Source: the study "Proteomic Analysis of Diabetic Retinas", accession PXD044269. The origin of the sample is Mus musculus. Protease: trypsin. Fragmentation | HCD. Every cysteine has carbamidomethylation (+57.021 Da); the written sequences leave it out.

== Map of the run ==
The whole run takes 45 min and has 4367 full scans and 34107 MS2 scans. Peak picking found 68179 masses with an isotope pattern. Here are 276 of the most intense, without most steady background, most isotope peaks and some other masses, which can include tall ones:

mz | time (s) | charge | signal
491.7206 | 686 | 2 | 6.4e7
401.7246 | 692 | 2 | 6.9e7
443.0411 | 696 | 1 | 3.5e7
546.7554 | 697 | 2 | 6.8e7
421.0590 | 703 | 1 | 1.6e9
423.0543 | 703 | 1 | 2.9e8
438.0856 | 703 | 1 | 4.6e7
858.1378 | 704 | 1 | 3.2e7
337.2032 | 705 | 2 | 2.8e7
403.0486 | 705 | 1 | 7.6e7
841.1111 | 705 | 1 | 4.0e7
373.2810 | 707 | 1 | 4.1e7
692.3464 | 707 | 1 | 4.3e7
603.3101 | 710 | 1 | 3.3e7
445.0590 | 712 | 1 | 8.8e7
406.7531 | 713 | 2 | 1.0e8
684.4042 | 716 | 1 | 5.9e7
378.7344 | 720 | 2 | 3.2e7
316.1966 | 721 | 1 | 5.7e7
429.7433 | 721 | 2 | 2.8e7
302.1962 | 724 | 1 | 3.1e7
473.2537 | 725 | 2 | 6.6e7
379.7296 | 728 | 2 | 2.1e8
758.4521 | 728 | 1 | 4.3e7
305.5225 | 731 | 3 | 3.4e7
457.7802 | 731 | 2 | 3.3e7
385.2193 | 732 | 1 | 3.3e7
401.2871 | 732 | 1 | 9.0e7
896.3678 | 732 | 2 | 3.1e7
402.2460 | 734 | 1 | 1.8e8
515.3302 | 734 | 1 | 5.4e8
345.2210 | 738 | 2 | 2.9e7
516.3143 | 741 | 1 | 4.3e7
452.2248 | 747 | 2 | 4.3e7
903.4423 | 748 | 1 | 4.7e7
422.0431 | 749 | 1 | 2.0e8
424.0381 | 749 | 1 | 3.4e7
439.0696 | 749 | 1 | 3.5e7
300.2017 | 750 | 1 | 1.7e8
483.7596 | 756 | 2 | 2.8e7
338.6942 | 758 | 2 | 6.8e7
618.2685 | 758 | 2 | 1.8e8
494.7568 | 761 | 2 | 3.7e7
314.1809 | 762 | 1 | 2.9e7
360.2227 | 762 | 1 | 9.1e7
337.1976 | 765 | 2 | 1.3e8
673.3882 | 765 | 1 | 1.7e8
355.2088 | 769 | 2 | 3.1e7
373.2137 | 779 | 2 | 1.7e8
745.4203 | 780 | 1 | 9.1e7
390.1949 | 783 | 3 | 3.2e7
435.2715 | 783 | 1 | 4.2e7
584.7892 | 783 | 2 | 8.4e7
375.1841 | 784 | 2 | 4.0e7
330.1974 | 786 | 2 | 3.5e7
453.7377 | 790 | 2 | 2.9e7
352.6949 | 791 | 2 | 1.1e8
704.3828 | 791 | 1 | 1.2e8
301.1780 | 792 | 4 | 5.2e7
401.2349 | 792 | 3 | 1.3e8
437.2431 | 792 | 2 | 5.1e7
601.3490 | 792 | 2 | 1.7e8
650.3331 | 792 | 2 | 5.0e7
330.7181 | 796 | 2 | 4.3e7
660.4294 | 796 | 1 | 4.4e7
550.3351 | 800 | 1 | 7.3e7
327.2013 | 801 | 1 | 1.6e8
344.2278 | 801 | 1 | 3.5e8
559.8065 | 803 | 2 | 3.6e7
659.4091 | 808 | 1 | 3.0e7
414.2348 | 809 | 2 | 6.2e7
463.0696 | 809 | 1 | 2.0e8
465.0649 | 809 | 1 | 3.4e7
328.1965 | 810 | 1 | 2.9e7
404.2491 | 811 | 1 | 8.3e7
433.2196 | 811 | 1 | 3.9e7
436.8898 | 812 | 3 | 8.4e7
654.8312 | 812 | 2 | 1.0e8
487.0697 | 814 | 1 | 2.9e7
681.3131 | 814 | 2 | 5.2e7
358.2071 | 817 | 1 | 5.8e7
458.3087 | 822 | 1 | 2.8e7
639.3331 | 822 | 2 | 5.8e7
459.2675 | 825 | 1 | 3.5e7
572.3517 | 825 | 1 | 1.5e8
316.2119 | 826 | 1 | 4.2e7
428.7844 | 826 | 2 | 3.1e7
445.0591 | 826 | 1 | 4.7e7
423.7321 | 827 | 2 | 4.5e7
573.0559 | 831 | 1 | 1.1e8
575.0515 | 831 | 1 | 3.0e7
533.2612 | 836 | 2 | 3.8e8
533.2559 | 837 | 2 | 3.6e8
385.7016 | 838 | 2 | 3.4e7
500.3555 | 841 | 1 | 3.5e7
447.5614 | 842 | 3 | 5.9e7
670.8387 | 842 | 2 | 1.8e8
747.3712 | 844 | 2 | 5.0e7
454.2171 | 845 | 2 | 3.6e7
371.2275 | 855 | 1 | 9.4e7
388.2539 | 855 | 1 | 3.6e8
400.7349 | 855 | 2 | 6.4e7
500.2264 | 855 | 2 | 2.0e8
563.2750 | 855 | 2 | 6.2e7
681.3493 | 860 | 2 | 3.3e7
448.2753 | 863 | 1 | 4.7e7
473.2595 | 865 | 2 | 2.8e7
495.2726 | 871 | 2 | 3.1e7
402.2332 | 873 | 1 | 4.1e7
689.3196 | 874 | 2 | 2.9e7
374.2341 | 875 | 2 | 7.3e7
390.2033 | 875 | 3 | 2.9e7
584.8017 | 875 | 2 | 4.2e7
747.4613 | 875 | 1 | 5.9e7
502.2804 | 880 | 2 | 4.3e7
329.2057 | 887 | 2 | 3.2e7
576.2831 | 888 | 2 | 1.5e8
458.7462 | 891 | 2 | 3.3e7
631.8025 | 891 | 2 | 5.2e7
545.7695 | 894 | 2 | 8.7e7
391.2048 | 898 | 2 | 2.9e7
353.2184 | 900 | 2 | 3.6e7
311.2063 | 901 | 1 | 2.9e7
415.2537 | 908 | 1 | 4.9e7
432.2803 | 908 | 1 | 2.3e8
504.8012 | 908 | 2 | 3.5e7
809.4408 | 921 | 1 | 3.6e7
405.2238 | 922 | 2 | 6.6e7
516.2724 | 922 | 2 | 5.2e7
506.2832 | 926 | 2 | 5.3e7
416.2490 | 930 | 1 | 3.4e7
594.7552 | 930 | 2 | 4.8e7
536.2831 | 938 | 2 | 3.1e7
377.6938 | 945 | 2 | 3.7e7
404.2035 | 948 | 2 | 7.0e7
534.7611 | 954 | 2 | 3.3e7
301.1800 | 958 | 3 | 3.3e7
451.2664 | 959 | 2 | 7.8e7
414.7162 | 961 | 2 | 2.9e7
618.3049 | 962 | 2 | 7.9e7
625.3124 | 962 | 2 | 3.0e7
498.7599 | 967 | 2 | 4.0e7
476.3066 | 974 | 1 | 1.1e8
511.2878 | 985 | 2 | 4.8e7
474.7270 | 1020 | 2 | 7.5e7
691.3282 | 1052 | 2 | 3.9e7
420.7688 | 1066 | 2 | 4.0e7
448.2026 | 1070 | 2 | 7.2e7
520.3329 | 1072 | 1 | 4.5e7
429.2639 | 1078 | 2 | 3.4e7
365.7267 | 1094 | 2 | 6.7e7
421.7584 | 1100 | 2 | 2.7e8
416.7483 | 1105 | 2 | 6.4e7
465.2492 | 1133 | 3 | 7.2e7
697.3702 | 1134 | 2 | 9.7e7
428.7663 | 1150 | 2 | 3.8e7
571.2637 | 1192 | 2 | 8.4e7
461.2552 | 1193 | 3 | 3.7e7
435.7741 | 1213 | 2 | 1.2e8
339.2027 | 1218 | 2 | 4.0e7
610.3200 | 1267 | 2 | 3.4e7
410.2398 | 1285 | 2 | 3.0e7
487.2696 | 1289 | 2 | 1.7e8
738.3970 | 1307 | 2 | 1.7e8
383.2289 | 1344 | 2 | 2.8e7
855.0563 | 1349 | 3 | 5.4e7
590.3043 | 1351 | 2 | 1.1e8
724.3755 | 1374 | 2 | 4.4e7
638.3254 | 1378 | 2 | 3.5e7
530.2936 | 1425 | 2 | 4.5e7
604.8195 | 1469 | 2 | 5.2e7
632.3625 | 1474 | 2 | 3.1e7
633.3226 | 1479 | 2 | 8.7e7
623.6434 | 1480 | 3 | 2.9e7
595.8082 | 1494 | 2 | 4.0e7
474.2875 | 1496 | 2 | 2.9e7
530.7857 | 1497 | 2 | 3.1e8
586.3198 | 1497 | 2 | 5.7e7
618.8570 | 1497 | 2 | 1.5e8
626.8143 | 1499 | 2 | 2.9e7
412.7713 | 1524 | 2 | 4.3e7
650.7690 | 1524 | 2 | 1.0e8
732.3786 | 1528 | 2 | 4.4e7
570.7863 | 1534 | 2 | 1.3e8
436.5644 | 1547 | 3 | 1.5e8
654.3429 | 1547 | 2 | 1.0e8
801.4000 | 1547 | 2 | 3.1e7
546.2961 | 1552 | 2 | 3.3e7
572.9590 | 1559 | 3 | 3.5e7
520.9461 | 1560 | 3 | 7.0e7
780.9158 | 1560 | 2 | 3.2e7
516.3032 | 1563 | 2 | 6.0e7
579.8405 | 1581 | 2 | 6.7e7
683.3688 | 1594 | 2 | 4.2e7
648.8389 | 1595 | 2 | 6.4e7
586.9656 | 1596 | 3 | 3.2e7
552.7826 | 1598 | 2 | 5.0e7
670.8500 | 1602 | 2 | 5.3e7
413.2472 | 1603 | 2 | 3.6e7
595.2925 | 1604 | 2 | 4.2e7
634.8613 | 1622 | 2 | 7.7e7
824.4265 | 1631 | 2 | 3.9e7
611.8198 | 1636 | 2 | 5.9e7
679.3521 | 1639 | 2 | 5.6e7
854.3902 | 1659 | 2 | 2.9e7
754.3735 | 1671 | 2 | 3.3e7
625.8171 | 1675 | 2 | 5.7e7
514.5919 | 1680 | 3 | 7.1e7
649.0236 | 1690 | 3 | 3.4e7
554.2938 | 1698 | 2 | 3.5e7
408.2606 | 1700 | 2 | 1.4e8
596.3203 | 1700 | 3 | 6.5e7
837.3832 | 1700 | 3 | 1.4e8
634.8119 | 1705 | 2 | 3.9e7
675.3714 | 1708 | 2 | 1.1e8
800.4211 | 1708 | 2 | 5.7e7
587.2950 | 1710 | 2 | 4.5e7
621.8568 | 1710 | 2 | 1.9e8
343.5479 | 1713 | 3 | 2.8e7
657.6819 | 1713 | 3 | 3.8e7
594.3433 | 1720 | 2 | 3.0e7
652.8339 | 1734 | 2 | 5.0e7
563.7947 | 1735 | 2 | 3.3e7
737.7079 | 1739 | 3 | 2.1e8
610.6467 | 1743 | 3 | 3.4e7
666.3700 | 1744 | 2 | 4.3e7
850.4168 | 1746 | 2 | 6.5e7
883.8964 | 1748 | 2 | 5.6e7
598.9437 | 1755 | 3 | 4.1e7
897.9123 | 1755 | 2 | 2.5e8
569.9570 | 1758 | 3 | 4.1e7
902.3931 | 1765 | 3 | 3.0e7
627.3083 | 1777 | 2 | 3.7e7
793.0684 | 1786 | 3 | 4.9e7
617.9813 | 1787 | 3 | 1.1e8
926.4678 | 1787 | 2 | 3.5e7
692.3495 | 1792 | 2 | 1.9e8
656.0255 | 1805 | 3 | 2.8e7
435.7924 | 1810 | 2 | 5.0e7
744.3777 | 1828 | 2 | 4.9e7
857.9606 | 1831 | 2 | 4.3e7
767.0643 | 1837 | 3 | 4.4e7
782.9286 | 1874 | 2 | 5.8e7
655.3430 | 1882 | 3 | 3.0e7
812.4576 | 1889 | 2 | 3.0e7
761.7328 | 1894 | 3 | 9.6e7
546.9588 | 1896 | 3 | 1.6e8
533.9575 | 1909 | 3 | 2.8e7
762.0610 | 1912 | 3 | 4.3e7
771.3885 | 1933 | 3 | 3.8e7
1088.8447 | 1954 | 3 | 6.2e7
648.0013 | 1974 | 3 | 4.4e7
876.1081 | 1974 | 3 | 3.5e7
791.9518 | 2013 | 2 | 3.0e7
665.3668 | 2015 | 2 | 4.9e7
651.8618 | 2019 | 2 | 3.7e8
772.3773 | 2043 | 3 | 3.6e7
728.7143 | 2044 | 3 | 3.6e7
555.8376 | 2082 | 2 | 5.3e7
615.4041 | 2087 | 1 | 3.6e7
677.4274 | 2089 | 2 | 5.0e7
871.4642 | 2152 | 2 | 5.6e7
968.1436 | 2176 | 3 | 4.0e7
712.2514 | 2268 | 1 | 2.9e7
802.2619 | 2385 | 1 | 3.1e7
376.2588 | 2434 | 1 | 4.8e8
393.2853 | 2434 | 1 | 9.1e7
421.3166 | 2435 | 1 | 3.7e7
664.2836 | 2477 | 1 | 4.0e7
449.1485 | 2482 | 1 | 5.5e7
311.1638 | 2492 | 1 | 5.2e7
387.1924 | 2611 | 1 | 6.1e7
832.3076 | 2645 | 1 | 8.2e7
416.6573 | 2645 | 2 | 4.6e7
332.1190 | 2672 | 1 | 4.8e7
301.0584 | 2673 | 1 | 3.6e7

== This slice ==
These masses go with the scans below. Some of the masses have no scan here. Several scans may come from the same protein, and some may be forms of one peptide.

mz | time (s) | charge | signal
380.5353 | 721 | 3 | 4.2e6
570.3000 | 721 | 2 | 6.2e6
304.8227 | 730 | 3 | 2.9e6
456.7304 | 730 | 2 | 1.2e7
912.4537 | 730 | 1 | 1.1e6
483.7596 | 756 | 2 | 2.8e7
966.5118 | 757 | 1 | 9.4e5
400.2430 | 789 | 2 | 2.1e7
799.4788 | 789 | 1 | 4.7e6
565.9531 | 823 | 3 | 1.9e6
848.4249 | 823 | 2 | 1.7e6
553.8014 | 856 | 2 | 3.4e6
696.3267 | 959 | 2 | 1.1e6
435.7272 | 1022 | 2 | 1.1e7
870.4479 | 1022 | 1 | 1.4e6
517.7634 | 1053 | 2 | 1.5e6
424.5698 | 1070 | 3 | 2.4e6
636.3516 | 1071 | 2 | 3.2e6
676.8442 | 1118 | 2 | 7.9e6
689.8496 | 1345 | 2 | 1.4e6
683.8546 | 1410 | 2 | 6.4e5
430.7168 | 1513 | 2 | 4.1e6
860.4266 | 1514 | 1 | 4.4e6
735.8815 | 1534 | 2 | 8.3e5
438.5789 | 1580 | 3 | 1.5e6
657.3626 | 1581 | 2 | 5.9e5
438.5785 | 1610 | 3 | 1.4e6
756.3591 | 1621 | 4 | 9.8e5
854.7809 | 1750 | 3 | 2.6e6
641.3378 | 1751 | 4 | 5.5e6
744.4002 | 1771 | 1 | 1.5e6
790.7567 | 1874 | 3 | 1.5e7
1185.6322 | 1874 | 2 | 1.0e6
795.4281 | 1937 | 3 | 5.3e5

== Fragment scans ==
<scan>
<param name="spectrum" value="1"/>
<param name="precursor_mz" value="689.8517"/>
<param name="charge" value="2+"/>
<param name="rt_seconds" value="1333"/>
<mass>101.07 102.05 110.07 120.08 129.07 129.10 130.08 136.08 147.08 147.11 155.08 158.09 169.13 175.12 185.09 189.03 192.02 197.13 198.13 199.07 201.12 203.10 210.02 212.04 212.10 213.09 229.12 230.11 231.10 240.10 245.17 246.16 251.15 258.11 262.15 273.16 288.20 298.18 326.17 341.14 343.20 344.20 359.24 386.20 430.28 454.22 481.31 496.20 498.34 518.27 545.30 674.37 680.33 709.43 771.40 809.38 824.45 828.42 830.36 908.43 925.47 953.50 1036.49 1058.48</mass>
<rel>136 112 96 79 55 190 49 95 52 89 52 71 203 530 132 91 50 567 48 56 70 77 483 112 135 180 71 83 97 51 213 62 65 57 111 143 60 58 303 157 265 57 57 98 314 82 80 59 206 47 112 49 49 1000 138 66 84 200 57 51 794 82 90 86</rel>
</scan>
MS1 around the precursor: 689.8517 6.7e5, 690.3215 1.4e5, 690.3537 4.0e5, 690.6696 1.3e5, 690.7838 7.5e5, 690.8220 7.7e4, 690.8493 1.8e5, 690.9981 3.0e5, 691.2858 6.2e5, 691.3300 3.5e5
Sequence: [Delta:H(2)C(2)]-LGEQPGPEDALAR, probable, 85%
Annotated peaks: 175.12 [y1], 359.24 [y3], 430.28 [y4], 545.30 [y5], 771.40 [y7], 386.20 [y7^2+], 828.42 [y8], 925.47 [y9], 197.13 [b2], 326.17 [b3], 158.09 [y1-17], 169.13 [a2], 298.18 [a3], 496.20 [int PGPED], 101.07 [Q immonium], 102.05 [E immonium]

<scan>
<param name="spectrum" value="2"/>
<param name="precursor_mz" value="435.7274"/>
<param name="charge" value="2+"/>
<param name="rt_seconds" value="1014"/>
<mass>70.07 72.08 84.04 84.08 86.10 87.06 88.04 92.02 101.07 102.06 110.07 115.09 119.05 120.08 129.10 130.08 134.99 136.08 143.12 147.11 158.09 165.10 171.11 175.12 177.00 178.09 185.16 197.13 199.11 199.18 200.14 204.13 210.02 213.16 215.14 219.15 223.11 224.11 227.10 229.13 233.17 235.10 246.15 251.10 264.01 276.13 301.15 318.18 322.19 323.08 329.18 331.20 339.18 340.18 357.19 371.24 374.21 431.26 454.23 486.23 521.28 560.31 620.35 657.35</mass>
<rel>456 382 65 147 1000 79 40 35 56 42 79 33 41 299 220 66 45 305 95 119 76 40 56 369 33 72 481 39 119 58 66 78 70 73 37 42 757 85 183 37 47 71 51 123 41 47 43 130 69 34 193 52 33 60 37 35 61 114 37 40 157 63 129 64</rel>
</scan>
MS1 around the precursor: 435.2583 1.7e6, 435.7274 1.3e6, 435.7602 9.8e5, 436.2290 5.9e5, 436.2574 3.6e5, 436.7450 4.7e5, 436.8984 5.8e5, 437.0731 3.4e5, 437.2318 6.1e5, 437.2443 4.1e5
Sequence: SYVFQAR, confident, 99%
Annotated peaks: 175.12 [y1], 246.15 [y2], 374.21 [y3], 521.28 [y4], 620.35 [y5], 251.10 [b2], 158.09 [y1-17], 229.13 [y2-17], 357.19 [y3-17], 223.11 [a2], 72.08 [V immonium], 84.04 [Q-17 immonium], 101.07 [Q immonium], 120.08 [F immonium], 136.08 [Y immonium]
Likely also present: VIPELNGK (2+), giving 147.11 [y1], 204.13 [y2], 213.16 [b2], 318.18 [y3], 431.26 [y4], 560.31 [y5], 657.35 [y6]

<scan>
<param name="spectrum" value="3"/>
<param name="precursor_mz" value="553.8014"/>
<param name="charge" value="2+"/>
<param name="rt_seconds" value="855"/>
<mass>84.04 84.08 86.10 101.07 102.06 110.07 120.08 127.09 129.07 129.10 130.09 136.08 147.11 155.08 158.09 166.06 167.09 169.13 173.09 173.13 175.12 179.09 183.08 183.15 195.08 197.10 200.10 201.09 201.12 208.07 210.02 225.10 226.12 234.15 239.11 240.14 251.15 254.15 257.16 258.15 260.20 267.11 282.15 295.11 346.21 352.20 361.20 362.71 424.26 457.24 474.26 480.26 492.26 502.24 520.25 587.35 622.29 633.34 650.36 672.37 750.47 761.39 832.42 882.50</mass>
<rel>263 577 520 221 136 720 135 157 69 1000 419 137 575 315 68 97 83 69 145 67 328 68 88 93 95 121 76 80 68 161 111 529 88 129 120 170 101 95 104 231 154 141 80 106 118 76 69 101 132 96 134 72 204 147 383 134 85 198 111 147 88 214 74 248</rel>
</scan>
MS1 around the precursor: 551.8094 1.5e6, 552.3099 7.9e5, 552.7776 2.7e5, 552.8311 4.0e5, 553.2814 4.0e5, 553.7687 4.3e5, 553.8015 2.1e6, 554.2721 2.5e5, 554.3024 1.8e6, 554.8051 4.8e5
Sequence: EAVT[Dehydrated]HLQAQK, likely, 75%; else E[Dehydrated]AVTHLQAQK, unlikely, 10%
Annotated peaks (best match): 147.11 [y1], 346.21 [y3], 474.26 [y4], 587.35 [y5], 362.71 [y6^2+], 201.09 [b2], 520.25 [b5], 633.34 [b6], 761.39 [b7], 129.10 [y1-18], 130.09 [y1-17], 257.16 [y2-18], 258.15 [y2-17], 457.24 [y4-17], 183.08 [b2-18], 282.15 [b3-18], 502.24 [b5-18], 102.06 [a1], 173.09 [a2], 492.26 [a5], 84.04 [E-18 immonium], 84.08 [K-17 immonium], 86.10 [L/I immonium], 101.07 [Q immonium], 110.07 [H immonium]

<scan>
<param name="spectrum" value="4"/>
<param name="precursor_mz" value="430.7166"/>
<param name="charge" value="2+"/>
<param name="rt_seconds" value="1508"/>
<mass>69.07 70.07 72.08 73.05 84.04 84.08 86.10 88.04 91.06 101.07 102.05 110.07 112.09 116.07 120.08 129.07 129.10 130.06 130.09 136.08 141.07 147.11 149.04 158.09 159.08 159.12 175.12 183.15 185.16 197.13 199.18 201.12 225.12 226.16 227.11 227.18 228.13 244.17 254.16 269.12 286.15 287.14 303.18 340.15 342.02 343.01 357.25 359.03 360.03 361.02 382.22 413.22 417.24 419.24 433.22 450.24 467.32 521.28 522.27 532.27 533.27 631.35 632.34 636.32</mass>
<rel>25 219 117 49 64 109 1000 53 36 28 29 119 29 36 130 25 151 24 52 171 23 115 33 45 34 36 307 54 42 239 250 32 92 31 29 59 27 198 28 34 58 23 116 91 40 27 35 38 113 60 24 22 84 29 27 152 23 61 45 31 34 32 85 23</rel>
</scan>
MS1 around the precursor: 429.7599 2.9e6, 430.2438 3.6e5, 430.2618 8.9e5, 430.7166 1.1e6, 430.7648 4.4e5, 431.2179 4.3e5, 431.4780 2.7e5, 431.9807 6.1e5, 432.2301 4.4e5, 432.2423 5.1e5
Sequence: [Gln->pyro-Glu]-QLDAFQR, confident, 99%
Annotated peaks: 175.12 [y1], 303.18 [y2], 450.24 [y3], 521.28 [y4], 636.32 [y5], 225.12 [b2], 340.15 [b3], 158.09 [y1-17], 286.15 [y2-17], 433.22 [y3-17], 84.04 [a1], 197.13 [a2], 86.10 [L/I immonium], 88.04 [D immonium], 101.07 [Q immonium], 112.09 [R-17 immonium], 120.08 [F immonium]

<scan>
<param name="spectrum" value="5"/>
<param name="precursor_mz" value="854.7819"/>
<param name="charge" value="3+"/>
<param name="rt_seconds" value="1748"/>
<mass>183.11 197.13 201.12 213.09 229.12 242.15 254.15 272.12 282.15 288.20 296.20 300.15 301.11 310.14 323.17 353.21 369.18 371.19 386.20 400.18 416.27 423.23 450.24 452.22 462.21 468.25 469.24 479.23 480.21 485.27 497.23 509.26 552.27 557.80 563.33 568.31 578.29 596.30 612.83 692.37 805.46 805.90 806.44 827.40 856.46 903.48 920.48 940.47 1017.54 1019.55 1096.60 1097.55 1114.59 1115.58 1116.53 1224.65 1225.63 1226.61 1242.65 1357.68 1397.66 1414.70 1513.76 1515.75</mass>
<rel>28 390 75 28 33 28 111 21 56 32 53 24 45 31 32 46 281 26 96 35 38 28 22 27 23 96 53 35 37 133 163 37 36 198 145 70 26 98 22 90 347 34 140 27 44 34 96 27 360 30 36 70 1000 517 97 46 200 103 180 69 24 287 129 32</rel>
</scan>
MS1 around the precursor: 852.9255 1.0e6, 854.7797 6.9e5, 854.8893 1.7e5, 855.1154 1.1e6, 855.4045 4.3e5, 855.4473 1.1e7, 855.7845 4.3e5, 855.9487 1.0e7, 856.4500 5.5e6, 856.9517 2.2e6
Sequence: EVAALQNQLEEGREAVTHLQAQK, possible, 60%
Annotated peaks: 229.12 [b2], 300.15 [b3], 371.19 [b4], 1225.63 [b11], 282.15 [b3-18], 201.12 [a2]

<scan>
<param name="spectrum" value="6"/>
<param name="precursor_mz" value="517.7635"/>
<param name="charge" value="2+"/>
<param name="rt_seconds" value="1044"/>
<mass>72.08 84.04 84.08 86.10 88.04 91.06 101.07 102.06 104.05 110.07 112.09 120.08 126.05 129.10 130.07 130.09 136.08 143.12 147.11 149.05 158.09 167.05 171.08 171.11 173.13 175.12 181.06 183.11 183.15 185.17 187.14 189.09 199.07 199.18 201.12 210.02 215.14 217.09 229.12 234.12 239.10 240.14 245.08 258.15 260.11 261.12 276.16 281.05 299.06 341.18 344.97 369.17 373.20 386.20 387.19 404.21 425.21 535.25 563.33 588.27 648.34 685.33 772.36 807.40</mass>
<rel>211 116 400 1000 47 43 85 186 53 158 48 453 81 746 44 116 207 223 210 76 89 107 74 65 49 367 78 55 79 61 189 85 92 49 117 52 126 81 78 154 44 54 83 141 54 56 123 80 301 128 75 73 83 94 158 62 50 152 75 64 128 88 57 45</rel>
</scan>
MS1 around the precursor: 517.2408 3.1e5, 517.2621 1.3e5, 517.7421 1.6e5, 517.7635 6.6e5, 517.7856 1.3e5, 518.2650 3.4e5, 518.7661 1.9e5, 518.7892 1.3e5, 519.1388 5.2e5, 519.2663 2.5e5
Sequence: ESGLLMQEK, confident, 99%
Annotated peaks: 147.11 [y1], 276.16 [y2], 404.21 [y3], 535.25 [y4], 648.34 [y5], 387.19 [b4], 129.10 [y1-18], 130.09 [y1-17], 386.20 [y3-18], 199.07 [b2-18], 369.17 [b4-18], 102.06 [a1], 189.09 [a2], 84.04 [E-18 immonium], 84.08 [K-17 immonium], 86.10 [L/I immonium], 101.07 [Q immonium], 104.05 [M immonium]

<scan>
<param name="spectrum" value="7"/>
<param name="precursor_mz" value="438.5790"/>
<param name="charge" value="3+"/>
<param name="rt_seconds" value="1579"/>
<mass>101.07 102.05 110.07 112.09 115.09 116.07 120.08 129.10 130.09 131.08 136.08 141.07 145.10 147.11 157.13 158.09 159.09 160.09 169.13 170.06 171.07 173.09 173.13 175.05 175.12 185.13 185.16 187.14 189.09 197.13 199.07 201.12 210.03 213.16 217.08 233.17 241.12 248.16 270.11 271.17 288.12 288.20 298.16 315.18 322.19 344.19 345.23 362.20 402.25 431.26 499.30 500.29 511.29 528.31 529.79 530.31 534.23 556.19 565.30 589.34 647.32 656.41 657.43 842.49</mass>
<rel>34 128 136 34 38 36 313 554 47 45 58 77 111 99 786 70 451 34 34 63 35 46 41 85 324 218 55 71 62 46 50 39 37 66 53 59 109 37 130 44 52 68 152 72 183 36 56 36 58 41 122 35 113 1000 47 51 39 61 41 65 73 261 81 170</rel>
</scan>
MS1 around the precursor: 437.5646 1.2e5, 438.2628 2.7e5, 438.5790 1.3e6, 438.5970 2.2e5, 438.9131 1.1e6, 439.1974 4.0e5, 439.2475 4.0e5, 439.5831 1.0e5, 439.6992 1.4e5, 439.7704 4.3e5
Sequence: ALASEWKPE[Methyl]IR, probable, 90%
Annotated peaks: 175.12 [y1], 288.20 [y2], 431.26 [y3], 528.31 [y4], 656.41 [y5], 842.49 [y6], 529.79 [y8^2+], 565.30 [y9^2+], 185.13 [b2], 158.09 [y1-17], 271.17 [y2-17], 511.29 [y4-17], 157.13 [a2], 189.09 [int SE-28], 199.07 [int SE-18], 217.08 [int SE], 241.12 [int PE[Methyl]], 315.18 [int WK], 102.05 [E immonium], 112.09 [R-17 immonium], 159.09 [W immonium]

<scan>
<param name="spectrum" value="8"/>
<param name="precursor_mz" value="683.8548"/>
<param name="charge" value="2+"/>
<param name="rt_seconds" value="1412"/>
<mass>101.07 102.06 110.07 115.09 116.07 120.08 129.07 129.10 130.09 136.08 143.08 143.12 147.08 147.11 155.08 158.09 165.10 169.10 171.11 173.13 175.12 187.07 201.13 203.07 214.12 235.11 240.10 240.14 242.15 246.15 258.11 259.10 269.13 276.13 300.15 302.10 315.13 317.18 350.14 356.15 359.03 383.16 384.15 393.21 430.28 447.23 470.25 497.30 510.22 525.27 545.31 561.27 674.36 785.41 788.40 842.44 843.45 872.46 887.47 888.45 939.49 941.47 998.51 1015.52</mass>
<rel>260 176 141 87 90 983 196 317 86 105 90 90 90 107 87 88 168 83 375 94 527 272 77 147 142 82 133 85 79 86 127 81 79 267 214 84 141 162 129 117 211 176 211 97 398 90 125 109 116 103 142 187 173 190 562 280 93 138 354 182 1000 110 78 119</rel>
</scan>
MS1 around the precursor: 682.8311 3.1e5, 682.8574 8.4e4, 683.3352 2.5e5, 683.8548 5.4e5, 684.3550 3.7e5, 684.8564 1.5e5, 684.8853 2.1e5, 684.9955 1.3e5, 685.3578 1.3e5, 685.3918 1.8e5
Against scan 1, this peptide measures about 11.99 Da lighter. Shared peaks include that scan's y1, y4 and y5.
Sequence: LGEQPGPE[Methyl]DALAR, probable, 90%
Annotated peaks: 175.12 [y1], 246.15 [y2], 430.28 [y4], 545.31 [y5], 785.41 [y7], 393.21 [y7^2+], 842.44 [y8], 939.49 [y9], 470.25 [y9^2+], 171.11 [b2], 300.15 [b3], 525.27 [b5], 158.09 [y1-17], 143.12 [a2], 315.13 [int GEQ], 510.22 [int PGPE[Methyl]D], 101.07 [Q immonium], 102.06 [E immonium]

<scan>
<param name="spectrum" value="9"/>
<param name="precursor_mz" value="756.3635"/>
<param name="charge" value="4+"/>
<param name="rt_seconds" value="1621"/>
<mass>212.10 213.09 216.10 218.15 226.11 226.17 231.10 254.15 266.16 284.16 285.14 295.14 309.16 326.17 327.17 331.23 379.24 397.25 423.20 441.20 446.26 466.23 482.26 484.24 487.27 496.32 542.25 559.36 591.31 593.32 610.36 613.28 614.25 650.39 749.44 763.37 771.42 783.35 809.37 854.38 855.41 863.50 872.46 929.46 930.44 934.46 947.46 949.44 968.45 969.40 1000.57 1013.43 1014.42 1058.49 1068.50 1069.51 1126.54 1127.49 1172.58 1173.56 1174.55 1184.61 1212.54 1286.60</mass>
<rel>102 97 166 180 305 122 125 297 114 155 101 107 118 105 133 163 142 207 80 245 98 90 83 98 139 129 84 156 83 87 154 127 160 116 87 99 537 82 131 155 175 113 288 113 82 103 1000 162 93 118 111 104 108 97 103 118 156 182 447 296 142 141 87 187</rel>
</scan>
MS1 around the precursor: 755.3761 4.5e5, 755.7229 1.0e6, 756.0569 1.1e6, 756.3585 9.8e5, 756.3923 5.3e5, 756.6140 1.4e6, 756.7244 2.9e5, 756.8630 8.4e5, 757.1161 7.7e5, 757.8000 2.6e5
Sequence: AATTNPSQGEDLKM[Oxidation]DEGNFKTPDIDLAK, probable, 90%
Annotated peaks: 218.15 [y2], 331.23 [y3], 446.26 [y4], 771.42 [y7], 1000.57 [y9], 855.41 [y15^2+], 1126.54 [y20^2+], 327.17 [b4-18], 326.17 [int PDI], 441.20 [int PDID], 614.25 [int PSQGED]

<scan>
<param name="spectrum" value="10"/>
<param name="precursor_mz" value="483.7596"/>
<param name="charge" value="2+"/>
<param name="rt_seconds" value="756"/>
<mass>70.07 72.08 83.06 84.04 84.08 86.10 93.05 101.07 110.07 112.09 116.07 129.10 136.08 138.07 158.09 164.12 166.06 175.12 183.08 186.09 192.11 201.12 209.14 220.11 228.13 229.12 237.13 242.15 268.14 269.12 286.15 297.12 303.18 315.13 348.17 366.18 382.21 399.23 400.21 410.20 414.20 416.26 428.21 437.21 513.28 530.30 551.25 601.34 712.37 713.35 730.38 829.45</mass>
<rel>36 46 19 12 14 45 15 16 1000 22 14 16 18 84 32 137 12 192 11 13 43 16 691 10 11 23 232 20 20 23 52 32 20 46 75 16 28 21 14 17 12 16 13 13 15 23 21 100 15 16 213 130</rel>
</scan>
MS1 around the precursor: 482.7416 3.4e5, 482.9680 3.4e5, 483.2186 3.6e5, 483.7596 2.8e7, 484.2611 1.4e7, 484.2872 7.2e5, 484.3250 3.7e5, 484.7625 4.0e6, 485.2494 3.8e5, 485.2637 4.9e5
Sequence: HVEANLQR, confident, 99%
Annotated peaks: 175.12 [y1], 303.18 [y2], 416.26 [y3], 530.30 [y4], 601.34 [y5], 730.38 [y6], 829.45 [y7], 237.13 [b2], 366.18 [b3], 437.21 [b4], 551.25 [b5], 158.09 [y1-17], 286.15 [y2-17], 399.23 [y3-17], 513.28 [y4-17], 712.37 [y6-18], 713.35 [y6-17], 348.17 [b3-18], 209.14 [a2], 186.09 [int AN], 201.12 [int VE-28], 228.13 [int NL], 229.12 [int VE], 242.15 [int LQ], 315.13 [int EAN], 414.20 [int VEAN], 428.21 [int EANL], 72.08 [V immonium], 84.04 [E-18 immonium], 86.10 [L/I immonium], 101.07 [Q immonium], 110.07 [H immonium], 112.09 [R-17 immonium]

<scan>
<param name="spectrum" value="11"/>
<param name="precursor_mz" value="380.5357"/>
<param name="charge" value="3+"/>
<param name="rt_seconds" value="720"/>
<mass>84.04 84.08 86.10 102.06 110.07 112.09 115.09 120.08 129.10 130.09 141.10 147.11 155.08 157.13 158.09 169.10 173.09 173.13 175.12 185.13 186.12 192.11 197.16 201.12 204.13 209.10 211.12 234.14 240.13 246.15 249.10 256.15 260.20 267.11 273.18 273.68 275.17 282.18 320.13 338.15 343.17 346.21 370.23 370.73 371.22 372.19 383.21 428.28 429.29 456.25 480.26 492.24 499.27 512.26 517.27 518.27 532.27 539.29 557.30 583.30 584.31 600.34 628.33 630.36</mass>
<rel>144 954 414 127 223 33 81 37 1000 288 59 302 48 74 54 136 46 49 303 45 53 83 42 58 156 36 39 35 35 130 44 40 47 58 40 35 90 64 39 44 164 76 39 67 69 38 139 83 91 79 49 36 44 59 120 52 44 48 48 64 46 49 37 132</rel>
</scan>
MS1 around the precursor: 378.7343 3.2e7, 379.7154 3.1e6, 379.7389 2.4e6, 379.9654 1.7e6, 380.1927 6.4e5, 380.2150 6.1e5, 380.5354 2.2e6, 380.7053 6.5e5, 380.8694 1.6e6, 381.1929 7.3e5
Sequence: ARDLTAEHAR, confident, 99%
Annotated peaks: 175.12 [y1], 246.15 [y2], 383.21 [y3], 192.11 [y3^2+], 512.26 [y4], 583.30 [y5], 343.17 [b3], 456.25 [b4], 557.30 [b5], 628.33 [b6], 158.09 [y1-17], 211.12 [b2-17], 539.29 [b5-18], 600.34 [a6], 84.04 [E-18 immonium], 86.10 [L/I immonium], 102.06 [E immonium], 110.07 [H immonium], 112.09 [R-17 immonium]

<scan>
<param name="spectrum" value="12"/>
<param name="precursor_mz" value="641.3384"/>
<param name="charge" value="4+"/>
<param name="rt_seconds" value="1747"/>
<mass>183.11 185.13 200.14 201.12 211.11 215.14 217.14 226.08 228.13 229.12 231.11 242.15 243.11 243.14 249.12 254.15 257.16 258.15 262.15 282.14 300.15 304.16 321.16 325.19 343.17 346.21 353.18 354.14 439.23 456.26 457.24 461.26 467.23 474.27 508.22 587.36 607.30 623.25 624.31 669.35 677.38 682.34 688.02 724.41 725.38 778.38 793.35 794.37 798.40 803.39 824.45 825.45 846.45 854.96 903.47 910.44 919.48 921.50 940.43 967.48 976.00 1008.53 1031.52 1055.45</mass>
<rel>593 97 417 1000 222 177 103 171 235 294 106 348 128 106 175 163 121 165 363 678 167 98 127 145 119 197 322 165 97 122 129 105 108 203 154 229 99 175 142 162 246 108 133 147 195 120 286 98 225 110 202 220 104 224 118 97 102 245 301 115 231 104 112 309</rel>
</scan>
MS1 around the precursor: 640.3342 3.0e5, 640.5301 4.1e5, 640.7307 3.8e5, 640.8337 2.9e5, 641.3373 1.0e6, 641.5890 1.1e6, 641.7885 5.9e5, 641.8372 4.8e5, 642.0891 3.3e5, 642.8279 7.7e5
Sequence: EVAALQNQLEEGREAVTHLQAQK, probable, 90%
Annotated peaks: 346.21 [y3], 474.27 [y4], 587.36 [y5], 724.41 [y6], 825.45 [y7], 798.40 [y14^2+], 854.96 [y15^2+], 976.00 [y17^2+], 229.12 [b2], 300.15 [b3], 257.16 [y2-18], 258.15 [y2-17], 456.26 [y4-18], 457.24 [y4-17], 725.38 [y13-17^2+], 846.45 [y15-17^2+], 967.48 [y17-17^2+], 1031.52 [y18-17^2+], 211.11 [b2-18], 282.14 [b3-18], 353.18 [b4-18], 201.12 [a2], 185.13 [int AL], 242.15 [int LQ], 243.11 [int QN]

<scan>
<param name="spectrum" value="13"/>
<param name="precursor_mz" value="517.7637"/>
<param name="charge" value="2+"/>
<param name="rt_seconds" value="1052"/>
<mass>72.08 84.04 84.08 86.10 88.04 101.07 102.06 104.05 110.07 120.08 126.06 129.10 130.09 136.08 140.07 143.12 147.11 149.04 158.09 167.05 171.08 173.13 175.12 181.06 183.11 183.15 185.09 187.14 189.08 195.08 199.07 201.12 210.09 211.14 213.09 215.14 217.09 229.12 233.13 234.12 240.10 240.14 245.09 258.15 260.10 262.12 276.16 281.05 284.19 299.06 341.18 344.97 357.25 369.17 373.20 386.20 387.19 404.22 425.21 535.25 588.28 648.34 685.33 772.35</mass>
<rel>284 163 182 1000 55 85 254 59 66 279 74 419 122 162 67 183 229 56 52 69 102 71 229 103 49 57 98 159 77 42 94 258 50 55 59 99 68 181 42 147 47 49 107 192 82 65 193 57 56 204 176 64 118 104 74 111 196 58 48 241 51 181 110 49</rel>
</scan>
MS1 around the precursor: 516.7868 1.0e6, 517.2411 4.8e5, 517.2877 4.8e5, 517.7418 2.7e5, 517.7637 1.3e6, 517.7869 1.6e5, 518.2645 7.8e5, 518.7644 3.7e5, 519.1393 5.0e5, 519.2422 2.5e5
The same precursor as scan 6 and at about the same time. Shared peaks include that scan's b4, y1, y2, y3, y4 and y5.
Sequence: ESGLLMQEK, confident, 99%
Annotated peaks: 147.11 [y1], 276.16 [y2], 404.22 [y3], 535.25 [y4], 648.34 [y5], 387.19 [b4], 129.10 [y1-18], 130.09 [y1-17], 386.20 [y3-18], 199.07 [b2-18], 369.17 [b4-18], 102.06 [a1], 189.08 [a2], 284.19 [int GLL], 84.04 [E-18 immonium], 84.08 [K-17 immonium], 86.10 [L/I immonium], 101.07 [Q immonium], 104.05 [M immonium]

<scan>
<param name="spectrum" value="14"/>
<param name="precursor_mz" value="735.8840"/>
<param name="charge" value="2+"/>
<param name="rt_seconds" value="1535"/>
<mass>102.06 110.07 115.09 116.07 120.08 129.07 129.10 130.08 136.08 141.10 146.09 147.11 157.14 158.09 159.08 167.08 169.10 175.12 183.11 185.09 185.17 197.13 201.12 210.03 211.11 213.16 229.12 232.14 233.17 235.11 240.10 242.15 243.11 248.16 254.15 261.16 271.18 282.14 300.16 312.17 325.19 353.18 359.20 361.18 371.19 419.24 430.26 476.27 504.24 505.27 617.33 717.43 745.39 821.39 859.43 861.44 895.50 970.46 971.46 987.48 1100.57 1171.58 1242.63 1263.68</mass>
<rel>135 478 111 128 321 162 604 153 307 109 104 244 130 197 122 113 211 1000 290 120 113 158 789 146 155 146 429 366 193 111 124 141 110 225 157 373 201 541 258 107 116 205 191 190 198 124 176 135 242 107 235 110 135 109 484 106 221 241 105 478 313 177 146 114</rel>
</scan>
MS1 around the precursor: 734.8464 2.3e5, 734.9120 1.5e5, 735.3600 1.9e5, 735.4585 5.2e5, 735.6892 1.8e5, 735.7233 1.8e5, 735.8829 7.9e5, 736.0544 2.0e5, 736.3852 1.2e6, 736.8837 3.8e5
Sequence: EVAALQNQLE[Methyl]EGR, probable, 85%
Annotated peaks: 175.12 [y1], 232.14 [y2], 361.18 [y3], 504.24 [y4], 617.33 [y5], 745.39 [y6], 859.43 [y7], 987.48 [y8], 1100.57 [y9], 1242.63 [y11], 229.12 [b2], 300.16 [b3], 371.19 [b4], 158.09 [y1-17], 970.46 [y8-17], 211.11 [b2-18], 282.14 [b3-18], 353.18 [b4-18], 102.06 [a1], 201.12 [a2], 242.15 [int LQ]

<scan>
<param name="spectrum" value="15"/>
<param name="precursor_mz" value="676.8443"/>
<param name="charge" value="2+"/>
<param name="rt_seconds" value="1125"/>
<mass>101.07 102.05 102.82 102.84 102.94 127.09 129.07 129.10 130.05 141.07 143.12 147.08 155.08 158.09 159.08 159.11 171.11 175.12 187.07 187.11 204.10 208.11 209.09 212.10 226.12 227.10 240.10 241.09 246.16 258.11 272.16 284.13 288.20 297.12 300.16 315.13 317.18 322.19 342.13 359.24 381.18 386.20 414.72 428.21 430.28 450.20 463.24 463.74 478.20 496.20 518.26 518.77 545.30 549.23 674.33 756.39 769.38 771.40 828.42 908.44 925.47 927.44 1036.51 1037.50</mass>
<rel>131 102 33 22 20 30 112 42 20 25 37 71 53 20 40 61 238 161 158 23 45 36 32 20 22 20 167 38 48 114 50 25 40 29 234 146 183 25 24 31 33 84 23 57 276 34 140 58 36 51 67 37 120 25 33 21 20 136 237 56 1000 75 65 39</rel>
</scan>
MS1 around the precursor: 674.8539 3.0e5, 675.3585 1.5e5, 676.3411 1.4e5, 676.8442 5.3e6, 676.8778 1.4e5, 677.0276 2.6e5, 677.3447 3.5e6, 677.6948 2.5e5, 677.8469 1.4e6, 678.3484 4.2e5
Against scan 8, the neutral mass is about 14.02 Da lighter. The peaks in common include scan 8's b2, b3, y1, y2 and y4. Moved by the same mass, divided by the ion's charge: that scan's y7 to 771.40, y7^2+ to 386.20, y8 to 828.42, y9 to 925.47, y9^2+ to 463.24.
Sequence: LGEQPGPEDALAR, confident, 99%
Annotated peaks: 175.12 [y1], 246.16 [y2], 359.24 [y3], 430.28 [y4], 771.40 [y7], 386.20 [y7^2+], 828.42 [y8], 414.72 [y8^2+], 925.47 [y9], 463.24 [y9^2+], 171.11 [b2], 300.16 [b3], 428.21 [b4], 158.09 [y1-17], 1036.51 [y10-17], 518.26 [y10-18^2+], 143.12 [a2], 272.16 [a3], 127.09 [int PG-28], 155.08 [int PG], 159.08 [int GE-28], 187.07 [int GE], 209.09 [int PE-18], 226.12 [int QP], 227.10 [int PE], 240.10 [int EQ-18], 258.11 [int EQ], 297.12 [int GEQ-18], 315.13 [int GEQ], 381.18 [int PGPE], 496.20 [int PGPED], 101.07 [Q immonium], 102.05 [E immonium]

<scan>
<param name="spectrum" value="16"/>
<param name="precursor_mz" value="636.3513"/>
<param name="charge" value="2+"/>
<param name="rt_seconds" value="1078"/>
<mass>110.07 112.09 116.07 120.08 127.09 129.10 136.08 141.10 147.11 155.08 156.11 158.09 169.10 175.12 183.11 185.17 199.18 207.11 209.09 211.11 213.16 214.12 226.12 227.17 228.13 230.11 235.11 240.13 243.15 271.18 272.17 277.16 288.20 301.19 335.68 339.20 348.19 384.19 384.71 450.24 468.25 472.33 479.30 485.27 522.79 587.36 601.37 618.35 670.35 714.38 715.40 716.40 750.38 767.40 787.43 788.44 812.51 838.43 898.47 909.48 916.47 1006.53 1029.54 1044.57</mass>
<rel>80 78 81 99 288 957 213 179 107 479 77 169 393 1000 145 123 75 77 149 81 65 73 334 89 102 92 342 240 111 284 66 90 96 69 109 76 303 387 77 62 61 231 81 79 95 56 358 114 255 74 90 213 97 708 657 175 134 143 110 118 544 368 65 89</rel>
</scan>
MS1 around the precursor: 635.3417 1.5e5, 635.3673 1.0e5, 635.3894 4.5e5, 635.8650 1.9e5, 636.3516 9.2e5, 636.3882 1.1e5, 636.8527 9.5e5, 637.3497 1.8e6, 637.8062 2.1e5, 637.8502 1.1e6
Sequence: LNKEADEALLR, confident, 99%
Annotated peaks: 175.12 [y1], 288.20 [y2], 472.33 [y4], 601.37 [y5], 301.19 [y5^2+], 716.40 [y6], 787.43 [y7], 916.47 [y8], 1044.57 [y9], 522.79 [y9^2+], 228.13 [b2], 485.27 [b4], 158.09 [y1-17], 271.18 [y2-17], 898.47 [y8-18], 211.11 [b2-17], 339.20 [b3-17], 468.25 [b4-17], 112.09 [R-17 immonium]
Likely also present: GPLPAAPPTAPER (2+), giving 155.08 [b2], 670.35 [y6], 767.40 [y7], 909.48 [y9], 1006.53 [y10]

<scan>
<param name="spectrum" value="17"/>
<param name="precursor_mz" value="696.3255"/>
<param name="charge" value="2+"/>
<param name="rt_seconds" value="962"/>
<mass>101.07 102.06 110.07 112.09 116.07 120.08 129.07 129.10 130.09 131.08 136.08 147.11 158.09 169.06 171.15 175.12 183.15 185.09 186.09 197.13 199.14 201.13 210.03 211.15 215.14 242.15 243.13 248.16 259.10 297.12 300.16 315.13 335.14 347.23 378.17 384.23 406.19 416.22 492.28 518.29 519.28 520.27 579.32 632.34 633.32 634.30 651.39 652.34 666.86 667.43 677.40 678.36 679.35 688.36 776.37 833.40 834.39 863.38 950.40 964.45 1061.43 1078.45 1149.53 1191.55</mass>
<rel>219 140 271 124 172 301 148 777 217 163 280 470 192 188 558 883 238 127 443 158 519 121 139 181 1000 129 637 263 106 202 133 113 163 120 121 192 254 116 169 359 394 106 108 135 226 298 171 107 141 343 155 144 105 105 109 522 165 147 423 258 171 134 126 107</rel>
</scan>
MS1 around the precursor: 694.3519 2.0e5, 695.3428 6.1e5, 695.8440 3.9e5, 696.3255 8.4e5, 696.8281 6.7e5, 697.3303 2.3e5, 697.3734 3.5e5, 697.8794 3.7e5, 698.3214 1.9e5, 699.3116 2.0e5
Sequence: LEGQMGE[Methyl]DGNSIK, probable, 90%
Annotated peaks: 147.11 [y1], 347.23 [y3], 518.29 [y5], 633.32 [y6], 776.37 [y7], 833.40 [y8], 964.45 [y9], 1149.53 [y11], 243.13 [b2], 300.16 [b3], 129.10 [y1-18], 130.09 [y1-17], 215.14 [a2], 297.12 [int EGQ-18], 315.13 [int EGQ], 101.07 [Q immonium], 102.06 [E immonium]

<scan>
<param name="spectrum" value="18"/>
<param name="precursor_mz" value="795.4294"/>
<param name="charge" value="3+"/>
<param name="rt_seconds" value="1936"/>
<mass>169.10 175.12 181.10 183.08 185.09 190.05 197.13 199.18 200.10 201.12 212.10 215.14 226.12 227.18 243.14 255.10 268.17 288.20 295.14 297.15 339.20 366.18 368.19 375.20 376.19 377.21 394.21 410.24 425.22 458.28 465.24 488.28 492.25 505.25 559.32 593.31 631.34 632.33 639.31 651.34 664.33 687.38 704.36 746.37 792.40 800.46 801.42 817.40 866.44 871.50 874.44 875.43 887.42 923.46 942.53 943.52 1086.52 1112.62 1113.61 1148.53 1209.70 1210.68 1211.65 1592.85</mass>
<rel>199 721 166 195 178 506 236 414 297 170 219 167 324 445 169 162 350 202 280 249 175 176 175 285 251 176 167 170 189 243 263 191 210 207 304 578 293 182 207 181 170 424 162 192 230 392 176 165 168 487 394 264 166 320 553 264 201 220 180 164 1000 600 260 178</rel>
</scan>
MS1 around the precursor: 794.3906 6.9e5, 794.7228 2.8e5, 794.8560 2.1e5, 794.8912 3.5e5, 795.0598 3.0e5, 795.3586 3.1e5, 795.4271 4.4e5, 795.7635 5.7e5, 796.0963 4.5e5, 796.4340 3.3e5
Sequence: AQPAGPAAQPGGTAPGLAALQALGE[Methyl]R, probable, 90%
Annotated peaks: 175.12 [y1], 375.20 [y3], 488.28 [y4], 559.32 [y5], 687.38 [y6], 800.46 [y7], 871.50 [y8], 942.53 [y9], 1209.70 [y12], 1592.85 [y17], 200.10 [b2], 297.15 [b3], 368.19 [b4], 425.22 [b5], 593.31 [b7], 664.33 [b8], 792.40 [b9], 183.08 [b2-17], 505.25 [b6-17], 1086.52 [b13-18], 212.10 [int PGG], 226.12 [int PAG], 268.17 [int PGL], 339.20 [int APGL], 394.21 [int PAGPA], 410.24 [int PGLAA]

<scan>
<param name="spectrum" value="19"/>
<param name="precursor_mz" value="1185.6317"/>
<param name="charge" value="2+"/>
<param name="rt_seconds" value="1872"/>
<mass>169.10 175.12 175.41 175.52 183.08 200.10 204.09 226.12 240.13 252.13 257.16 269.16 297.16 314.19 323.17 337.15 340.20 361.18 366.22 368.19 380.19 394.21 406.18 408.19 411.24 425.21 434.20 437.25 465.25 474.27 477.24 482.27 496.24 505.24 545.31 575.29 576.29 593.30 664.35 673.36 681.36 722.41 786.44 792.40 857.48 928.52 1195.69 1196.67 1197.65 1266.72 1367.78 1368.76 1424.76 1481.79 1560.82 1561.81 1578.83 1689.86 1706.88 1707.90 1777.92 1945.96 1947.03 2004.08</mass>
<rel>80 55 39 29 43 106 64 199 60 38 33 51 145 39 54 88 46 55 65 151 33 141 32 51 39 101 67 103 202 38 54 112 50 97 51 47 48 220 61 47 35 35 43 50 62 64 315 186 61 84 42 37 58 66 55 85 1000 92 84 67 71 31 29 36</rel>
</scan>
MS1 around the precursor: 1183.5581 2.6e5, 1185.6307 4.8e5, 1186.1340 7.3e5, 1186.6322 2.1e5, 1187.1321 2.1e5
Relative to scan 18, the neutral mass is about 14.02 Da lighter. Recurring here: that scan's b2, b3, b4, b5, b7, b9 and y1. Moved by the same mass: scan 18's y3 to 361.18, y4 to 474.27, y5 to 545.31, y6 to 673.36, y7 to 786.44.
Sequence: AQPAGPAAQPGGTAPGLAALQALGER, confident, 99%
Annotated peaks: 175.12 [y1], 361.18 [y3], 474.27 [y4], 545.31 [y5], 673.36 [y6], 786.44 [y7], 857.48 [y8], 928.52 [y9], 1195.69 [y12], 1266.72 [y13], 1367.78 [y14], 1481.79 [y16], 200.10 [b2], 297.16 [b3], 368.19 [b4], 425.21 [b5], 593.30 [b7], 664.35 [b8], 792.40 [b9], 1561.81 [y17-17], 1689.86 [y18-17], 183.08 [b2-17], 408.19 [b5-17], 505.24 [b6-17], 575.29 [b7-18], 576.29 [b7-17], 269.16 [a3], 340.20 [a4], 169.10 [int PA], 226.12 [int QP], 240.13 [int PAA], 323.17 [int PAGP], 394.21 [int PAGPA], 465.25 [int PAAQP]

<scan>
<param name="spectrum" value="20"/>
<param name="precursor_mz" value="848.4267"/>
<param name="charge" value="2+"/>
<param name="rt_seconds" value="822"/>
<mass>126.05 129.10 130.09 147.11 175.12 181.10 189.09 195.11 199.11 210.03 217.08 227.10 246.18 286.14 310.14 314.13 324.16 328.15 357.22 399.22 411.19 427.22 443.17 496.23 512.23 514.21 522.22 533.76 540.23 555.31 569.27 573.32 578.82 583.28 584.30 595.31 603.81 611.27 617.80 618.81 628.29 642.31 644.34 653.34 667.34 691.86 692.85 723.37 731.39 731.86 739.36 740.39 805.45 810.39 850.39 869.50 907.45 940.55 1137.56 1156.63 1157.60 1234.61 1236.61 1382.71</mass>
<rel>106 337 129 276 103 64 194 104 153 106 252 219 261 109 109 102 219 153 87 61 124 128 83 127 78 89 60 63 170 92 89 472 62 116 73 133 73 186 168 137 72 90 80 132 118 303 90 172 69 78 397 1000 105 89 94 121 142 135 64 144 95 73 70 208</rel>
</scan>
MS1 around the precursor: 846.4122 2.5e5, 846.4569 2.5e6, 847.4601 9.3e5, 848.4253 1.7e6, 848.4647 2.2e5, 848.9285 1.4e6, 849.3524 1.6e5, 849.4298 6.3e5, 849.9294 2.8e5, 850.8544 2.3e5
Sequence: SEPPESEAKPAPTEVK, confident, 99%
Annotated peaks: 147.11 [y1], 246.18 [y2], 573.32 [y5], 869.50 [y8], 940.55 [y9], 1156.63 [y11], 578.82 [y11^2+], 1382.71 [y13], 691.86 [y13^2+], 740.39 [y14^2+], 217.08 [b2], 314.13 [b3], 411.19 [b4], 540.23 [b5], 129.10 [y1-18], 130.09 [y1-17], 357.22 [y3-18], 555.31 [y5-18], 731.39 [y14-18^2+], 731.86 [y14-17^2+], 522.22 [b5-18], 189.09 [a2], 286.14 [a3], 512.23 [a5], 181.10 [int PT-18], 195.11 [int PP], 199.11 [int PT], 227.10 [int EP], 310.14 [int PTE-18], 324.16 [int EPP], 328.15 [int PTE], 427.22 [int PTEV], 514.21 [int PESEA], 595.31 [int PAPTEV], 611.27 [int PPESEA], 642.31 [int PESEAK]

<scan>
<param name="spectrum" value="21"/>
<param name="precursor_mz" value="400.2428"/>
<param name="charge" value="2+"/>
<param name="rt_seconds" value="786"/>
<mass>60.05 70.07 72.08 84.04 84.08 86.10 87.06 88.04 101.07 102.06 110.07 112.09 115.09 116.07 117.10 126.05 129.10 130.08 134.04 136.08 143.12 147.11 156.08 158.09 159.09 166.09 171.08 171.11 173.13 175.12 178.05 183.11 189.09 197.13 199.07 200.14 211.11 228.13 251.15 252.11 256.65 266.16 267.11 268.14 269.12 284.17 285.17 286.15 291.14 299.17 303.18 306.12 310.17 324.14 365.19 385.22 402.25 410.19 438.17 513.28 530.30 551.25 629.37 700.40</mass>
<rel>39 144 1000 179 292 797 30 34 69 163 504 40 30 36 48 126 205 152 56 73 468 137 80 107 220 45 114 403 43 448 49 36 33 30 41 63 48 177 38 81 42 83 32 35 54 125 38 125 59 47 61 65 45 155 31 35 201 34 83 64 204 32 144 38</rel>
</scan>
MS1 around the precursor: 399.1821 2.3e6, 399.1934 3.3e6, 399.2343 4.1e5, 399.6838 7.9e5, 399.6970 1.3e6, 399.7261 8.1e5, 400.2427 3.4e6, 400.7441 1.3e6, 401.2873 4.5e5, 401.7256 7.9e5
Sequence: VAVQVQR, confident, 99%
Annotated peaks: 175.12 [y1], 303.18 [y2], 402.25 [y3], 530.30 [y4], 629.37 [y5], 171.11 [b2], 158.09 [y1-17], 286.15 [y2-17], 385.22 [y3-17], 513.28 [y4-17], 143.12 [a2], 299.17 [int AVQ], 72.08 [V immonium], 84.04 [Q-17 immonium], 101.07 [Q immonium], 112.09 [R-17 immonium]

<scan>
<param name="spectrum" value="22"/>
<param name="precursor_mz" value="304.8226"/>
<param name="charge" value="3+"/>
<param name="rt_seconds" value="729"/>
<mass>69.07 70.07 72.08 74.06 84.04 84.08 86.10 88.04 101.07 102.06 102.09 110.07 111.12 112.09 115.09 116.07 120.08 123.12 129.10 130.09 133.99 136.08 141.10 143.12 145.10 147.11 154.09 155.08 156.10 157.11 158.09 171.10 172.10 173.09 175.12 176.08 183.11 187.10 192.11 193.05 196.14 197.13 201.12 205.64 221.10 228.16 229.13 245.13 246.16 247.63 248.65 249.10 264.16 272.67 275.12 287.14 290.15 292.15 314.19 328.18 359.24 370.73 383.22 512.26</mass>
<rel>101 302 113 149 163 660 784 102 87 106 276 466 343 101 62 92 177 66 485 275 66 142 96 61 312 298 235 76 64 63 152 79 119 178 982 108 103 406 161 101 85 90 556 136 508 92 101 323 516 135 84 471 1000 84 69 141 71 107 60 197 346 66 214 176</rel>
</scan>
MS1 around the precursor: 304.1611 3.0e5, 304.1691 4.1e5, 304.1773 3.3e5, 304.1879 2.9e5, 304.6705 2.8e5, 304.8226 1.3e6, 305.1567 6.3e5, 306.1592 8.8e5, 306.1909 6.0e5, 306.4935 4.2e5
Against scan 11, this peptide measures about 227.14 Da lighter. Shared peaks include that scan's y1, y2, y3, y3^2+ and y4.
Sequence: DLTAEHAR, confident, 99%
Annotated peaks: 175.12 [y1], 246.16 [y2], 383.22 [y3], 192.11 [y3^2+], 512.26 [y4], 292.15 [y5^2+], 157.11 [y1-18], 158.09 [y1-17], 229.13 [y2-17], 247.63 [y4-18^2+], 88.04 [a1], 201.12 [a2], 74.06 [T immonium], 84.04 [E-18 immonium], 86.10 [L/I immonium], 102.06 [E immonium], 110.07 [H immonium], 112.09 [R-17 immonium]

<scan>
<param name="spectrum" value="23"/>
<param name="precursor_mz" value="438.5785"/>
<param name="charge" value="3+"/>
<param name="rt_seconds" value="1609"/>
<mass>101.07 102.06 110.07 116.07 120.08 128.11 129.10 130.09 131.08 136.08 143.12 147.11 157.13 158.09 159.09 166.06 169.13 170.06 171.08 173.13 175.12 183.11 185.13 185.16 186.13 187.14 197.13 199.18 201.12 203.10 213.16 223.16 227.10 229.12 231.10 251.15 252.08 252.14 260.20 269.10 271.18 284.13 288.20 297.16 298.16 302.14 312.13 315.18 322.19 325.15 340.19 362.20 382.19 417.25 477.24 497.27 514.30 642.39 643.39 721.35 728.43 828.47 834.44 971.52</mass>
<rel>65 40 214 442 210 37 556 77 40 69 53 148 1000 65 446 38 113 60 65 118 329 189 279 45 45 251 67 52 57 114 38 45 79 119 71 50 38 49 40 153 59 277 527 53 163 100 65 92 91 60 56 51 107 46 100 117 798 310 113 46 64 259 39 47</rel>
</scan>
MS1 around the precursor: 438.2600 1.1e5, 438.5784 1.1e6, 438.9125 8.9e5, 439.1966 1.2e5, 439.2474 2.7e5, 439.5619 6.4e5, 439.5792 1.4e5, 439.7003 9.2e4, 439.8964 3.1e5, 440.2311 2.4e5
Same precursor as scan 7 and at about the same time. A modification may sit on another residue here, which would move the fragments between the two sites. The peaks in common include that scan's b2, y1 and y2.
Sequence: ALASE[Methyl]WKPEIR, probable, 90%
Annotated peaks: 175.12 [y1], 288.20 [y2], 417.25 [y3], 514.30 [y4], 642.39 [y5], 828.47 [y6], 971.52 [y7], 185.13 [b2], 158.09 [y1-17], 271.18 [y2-17], 497.27 [y4-17], 157.13 [a2], 203.10 [int SE[Methyl]-28], 227.10 [int PE], 231.10 [int SE[Methyl]], 315.18 [int WK], 340.19 [int PEI], 102.06 [E immonium], 159.09 [W immonium]

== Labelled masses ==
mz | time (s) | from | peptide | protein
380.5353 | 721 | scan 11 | ARDLTAEHAR | Bfsp1
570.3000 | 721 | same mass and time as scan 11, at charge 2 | ARDLTAEHAR | Bfsp1
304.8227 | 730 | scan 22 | DLTAEHAR | Bfsp1
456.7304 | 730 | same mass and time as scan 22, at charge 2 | DLTAEHAR | Bfsp1
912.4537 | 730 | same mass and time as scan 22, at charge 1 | DLTAEHAR | Bfsp1
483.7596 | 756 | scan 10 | HVEANLQR | Bfsp1
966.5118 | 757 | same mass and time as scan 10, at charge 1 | HVEANLQR | Bfsp1
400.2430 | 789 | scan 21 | VAVQVQR | Bfsp1
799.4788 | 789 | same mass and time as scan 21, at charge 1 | VAVQVQR | Bfsp1
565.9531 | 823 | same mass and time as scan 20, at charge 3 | SEPPESEAKPAPTEVK | Ncam1
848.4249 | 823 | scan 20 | SEPPESEAKPAPTEVK | Ncam1
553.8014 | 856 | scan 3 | EAVT[Dehydrated]HLQAQK (site uncertain) | Bfsp1
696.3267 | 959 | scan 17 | LEGQMGE[Methyl]DGNSIK | Ncam1
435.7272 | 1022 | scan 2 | SYVFQAR | Bfsp1
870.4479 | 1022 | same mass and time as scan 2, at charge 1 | SYVFQAR | Bfsp1
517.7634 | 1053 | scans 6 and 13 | ESGLLMQEK | Bfsp1
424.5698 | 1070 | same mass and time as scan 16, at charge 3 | LNKEADEALLR | Bfsp1
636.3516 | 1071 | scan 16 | LNKEADEALLR | Bfsp1
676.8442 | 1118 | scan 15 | LGEQPGPEDALAR | Bfsp1
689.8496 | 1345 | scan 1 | [Delta:H(2)C(2)]-LGEQPGPEDALAR | Bfsp1
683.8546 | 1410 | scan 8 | LGEQPGPE[Methyl]DALAR | Bfsp1
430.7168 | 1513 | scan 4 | [Gln->pyro-Glu]-QLDAFQR | Bfsp1
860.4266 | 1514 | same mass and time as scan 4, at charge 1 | [Gln->pyro-Glu]-QLDAFQR | Bfsp1
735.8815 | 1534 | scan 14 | EVAALQNQLE[Methyl]EGR | Bfsp1
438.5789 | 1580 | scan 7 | ALASEWKPE[Methyl]IR | Ncam1
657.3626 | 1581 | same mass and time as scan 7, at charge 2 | ALASEWKPE[Methyl]IR | Ncam1
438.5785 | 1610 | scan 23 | ALASE[Methyl]WKPEIR | Ncam1
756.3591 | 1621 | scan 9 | AATTNPSQGEDLKM[Oxidation]DEGNFKTPDIDLAK | Ncam1
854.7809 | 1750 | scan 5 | EVAALQNQLEEGREAVTHLQAQK (uncertain) | Bfsp1, if the peptide is right
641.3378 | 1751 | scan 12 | EVAALQNQLEEGREAVTHLQAQK | Bfsp1
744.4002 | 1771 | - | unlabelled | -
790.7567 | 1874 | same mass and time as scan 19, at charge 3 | AQPAGPAAQPGGTAPGLAALQALGER | Bfsp1
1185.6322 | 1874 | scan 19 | AQPAGPAAQPGGTAPGLAALQALGER | Bfsp1
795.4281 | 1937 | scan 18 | AQPAGPAAQPGGTAPGLAALQALGE[Methyl]R | Bfsp1

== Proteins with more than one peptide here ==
- Scans 1, 2, 3, 4, 6, 8, 10, 11, 12, 13, 14, 15, 16, 18, 19, 21 and 22: 13 peptides of Filensin (Bfsp1, A2AMT1). These scans cover residues 5-11, 18-50, 64-101, 137-147, 201-209 and 215-237 of its 669 residues. Scan 5 may belong here too.
- Scans 7, 9, 17, 20 and 23: 4 peptides of Neural cell adhesion molecule 1 (Ncam1, P13595). These scans cover residues 607-619, 641-651, 1010-1037 and 1084-1099 of its 1115 residues.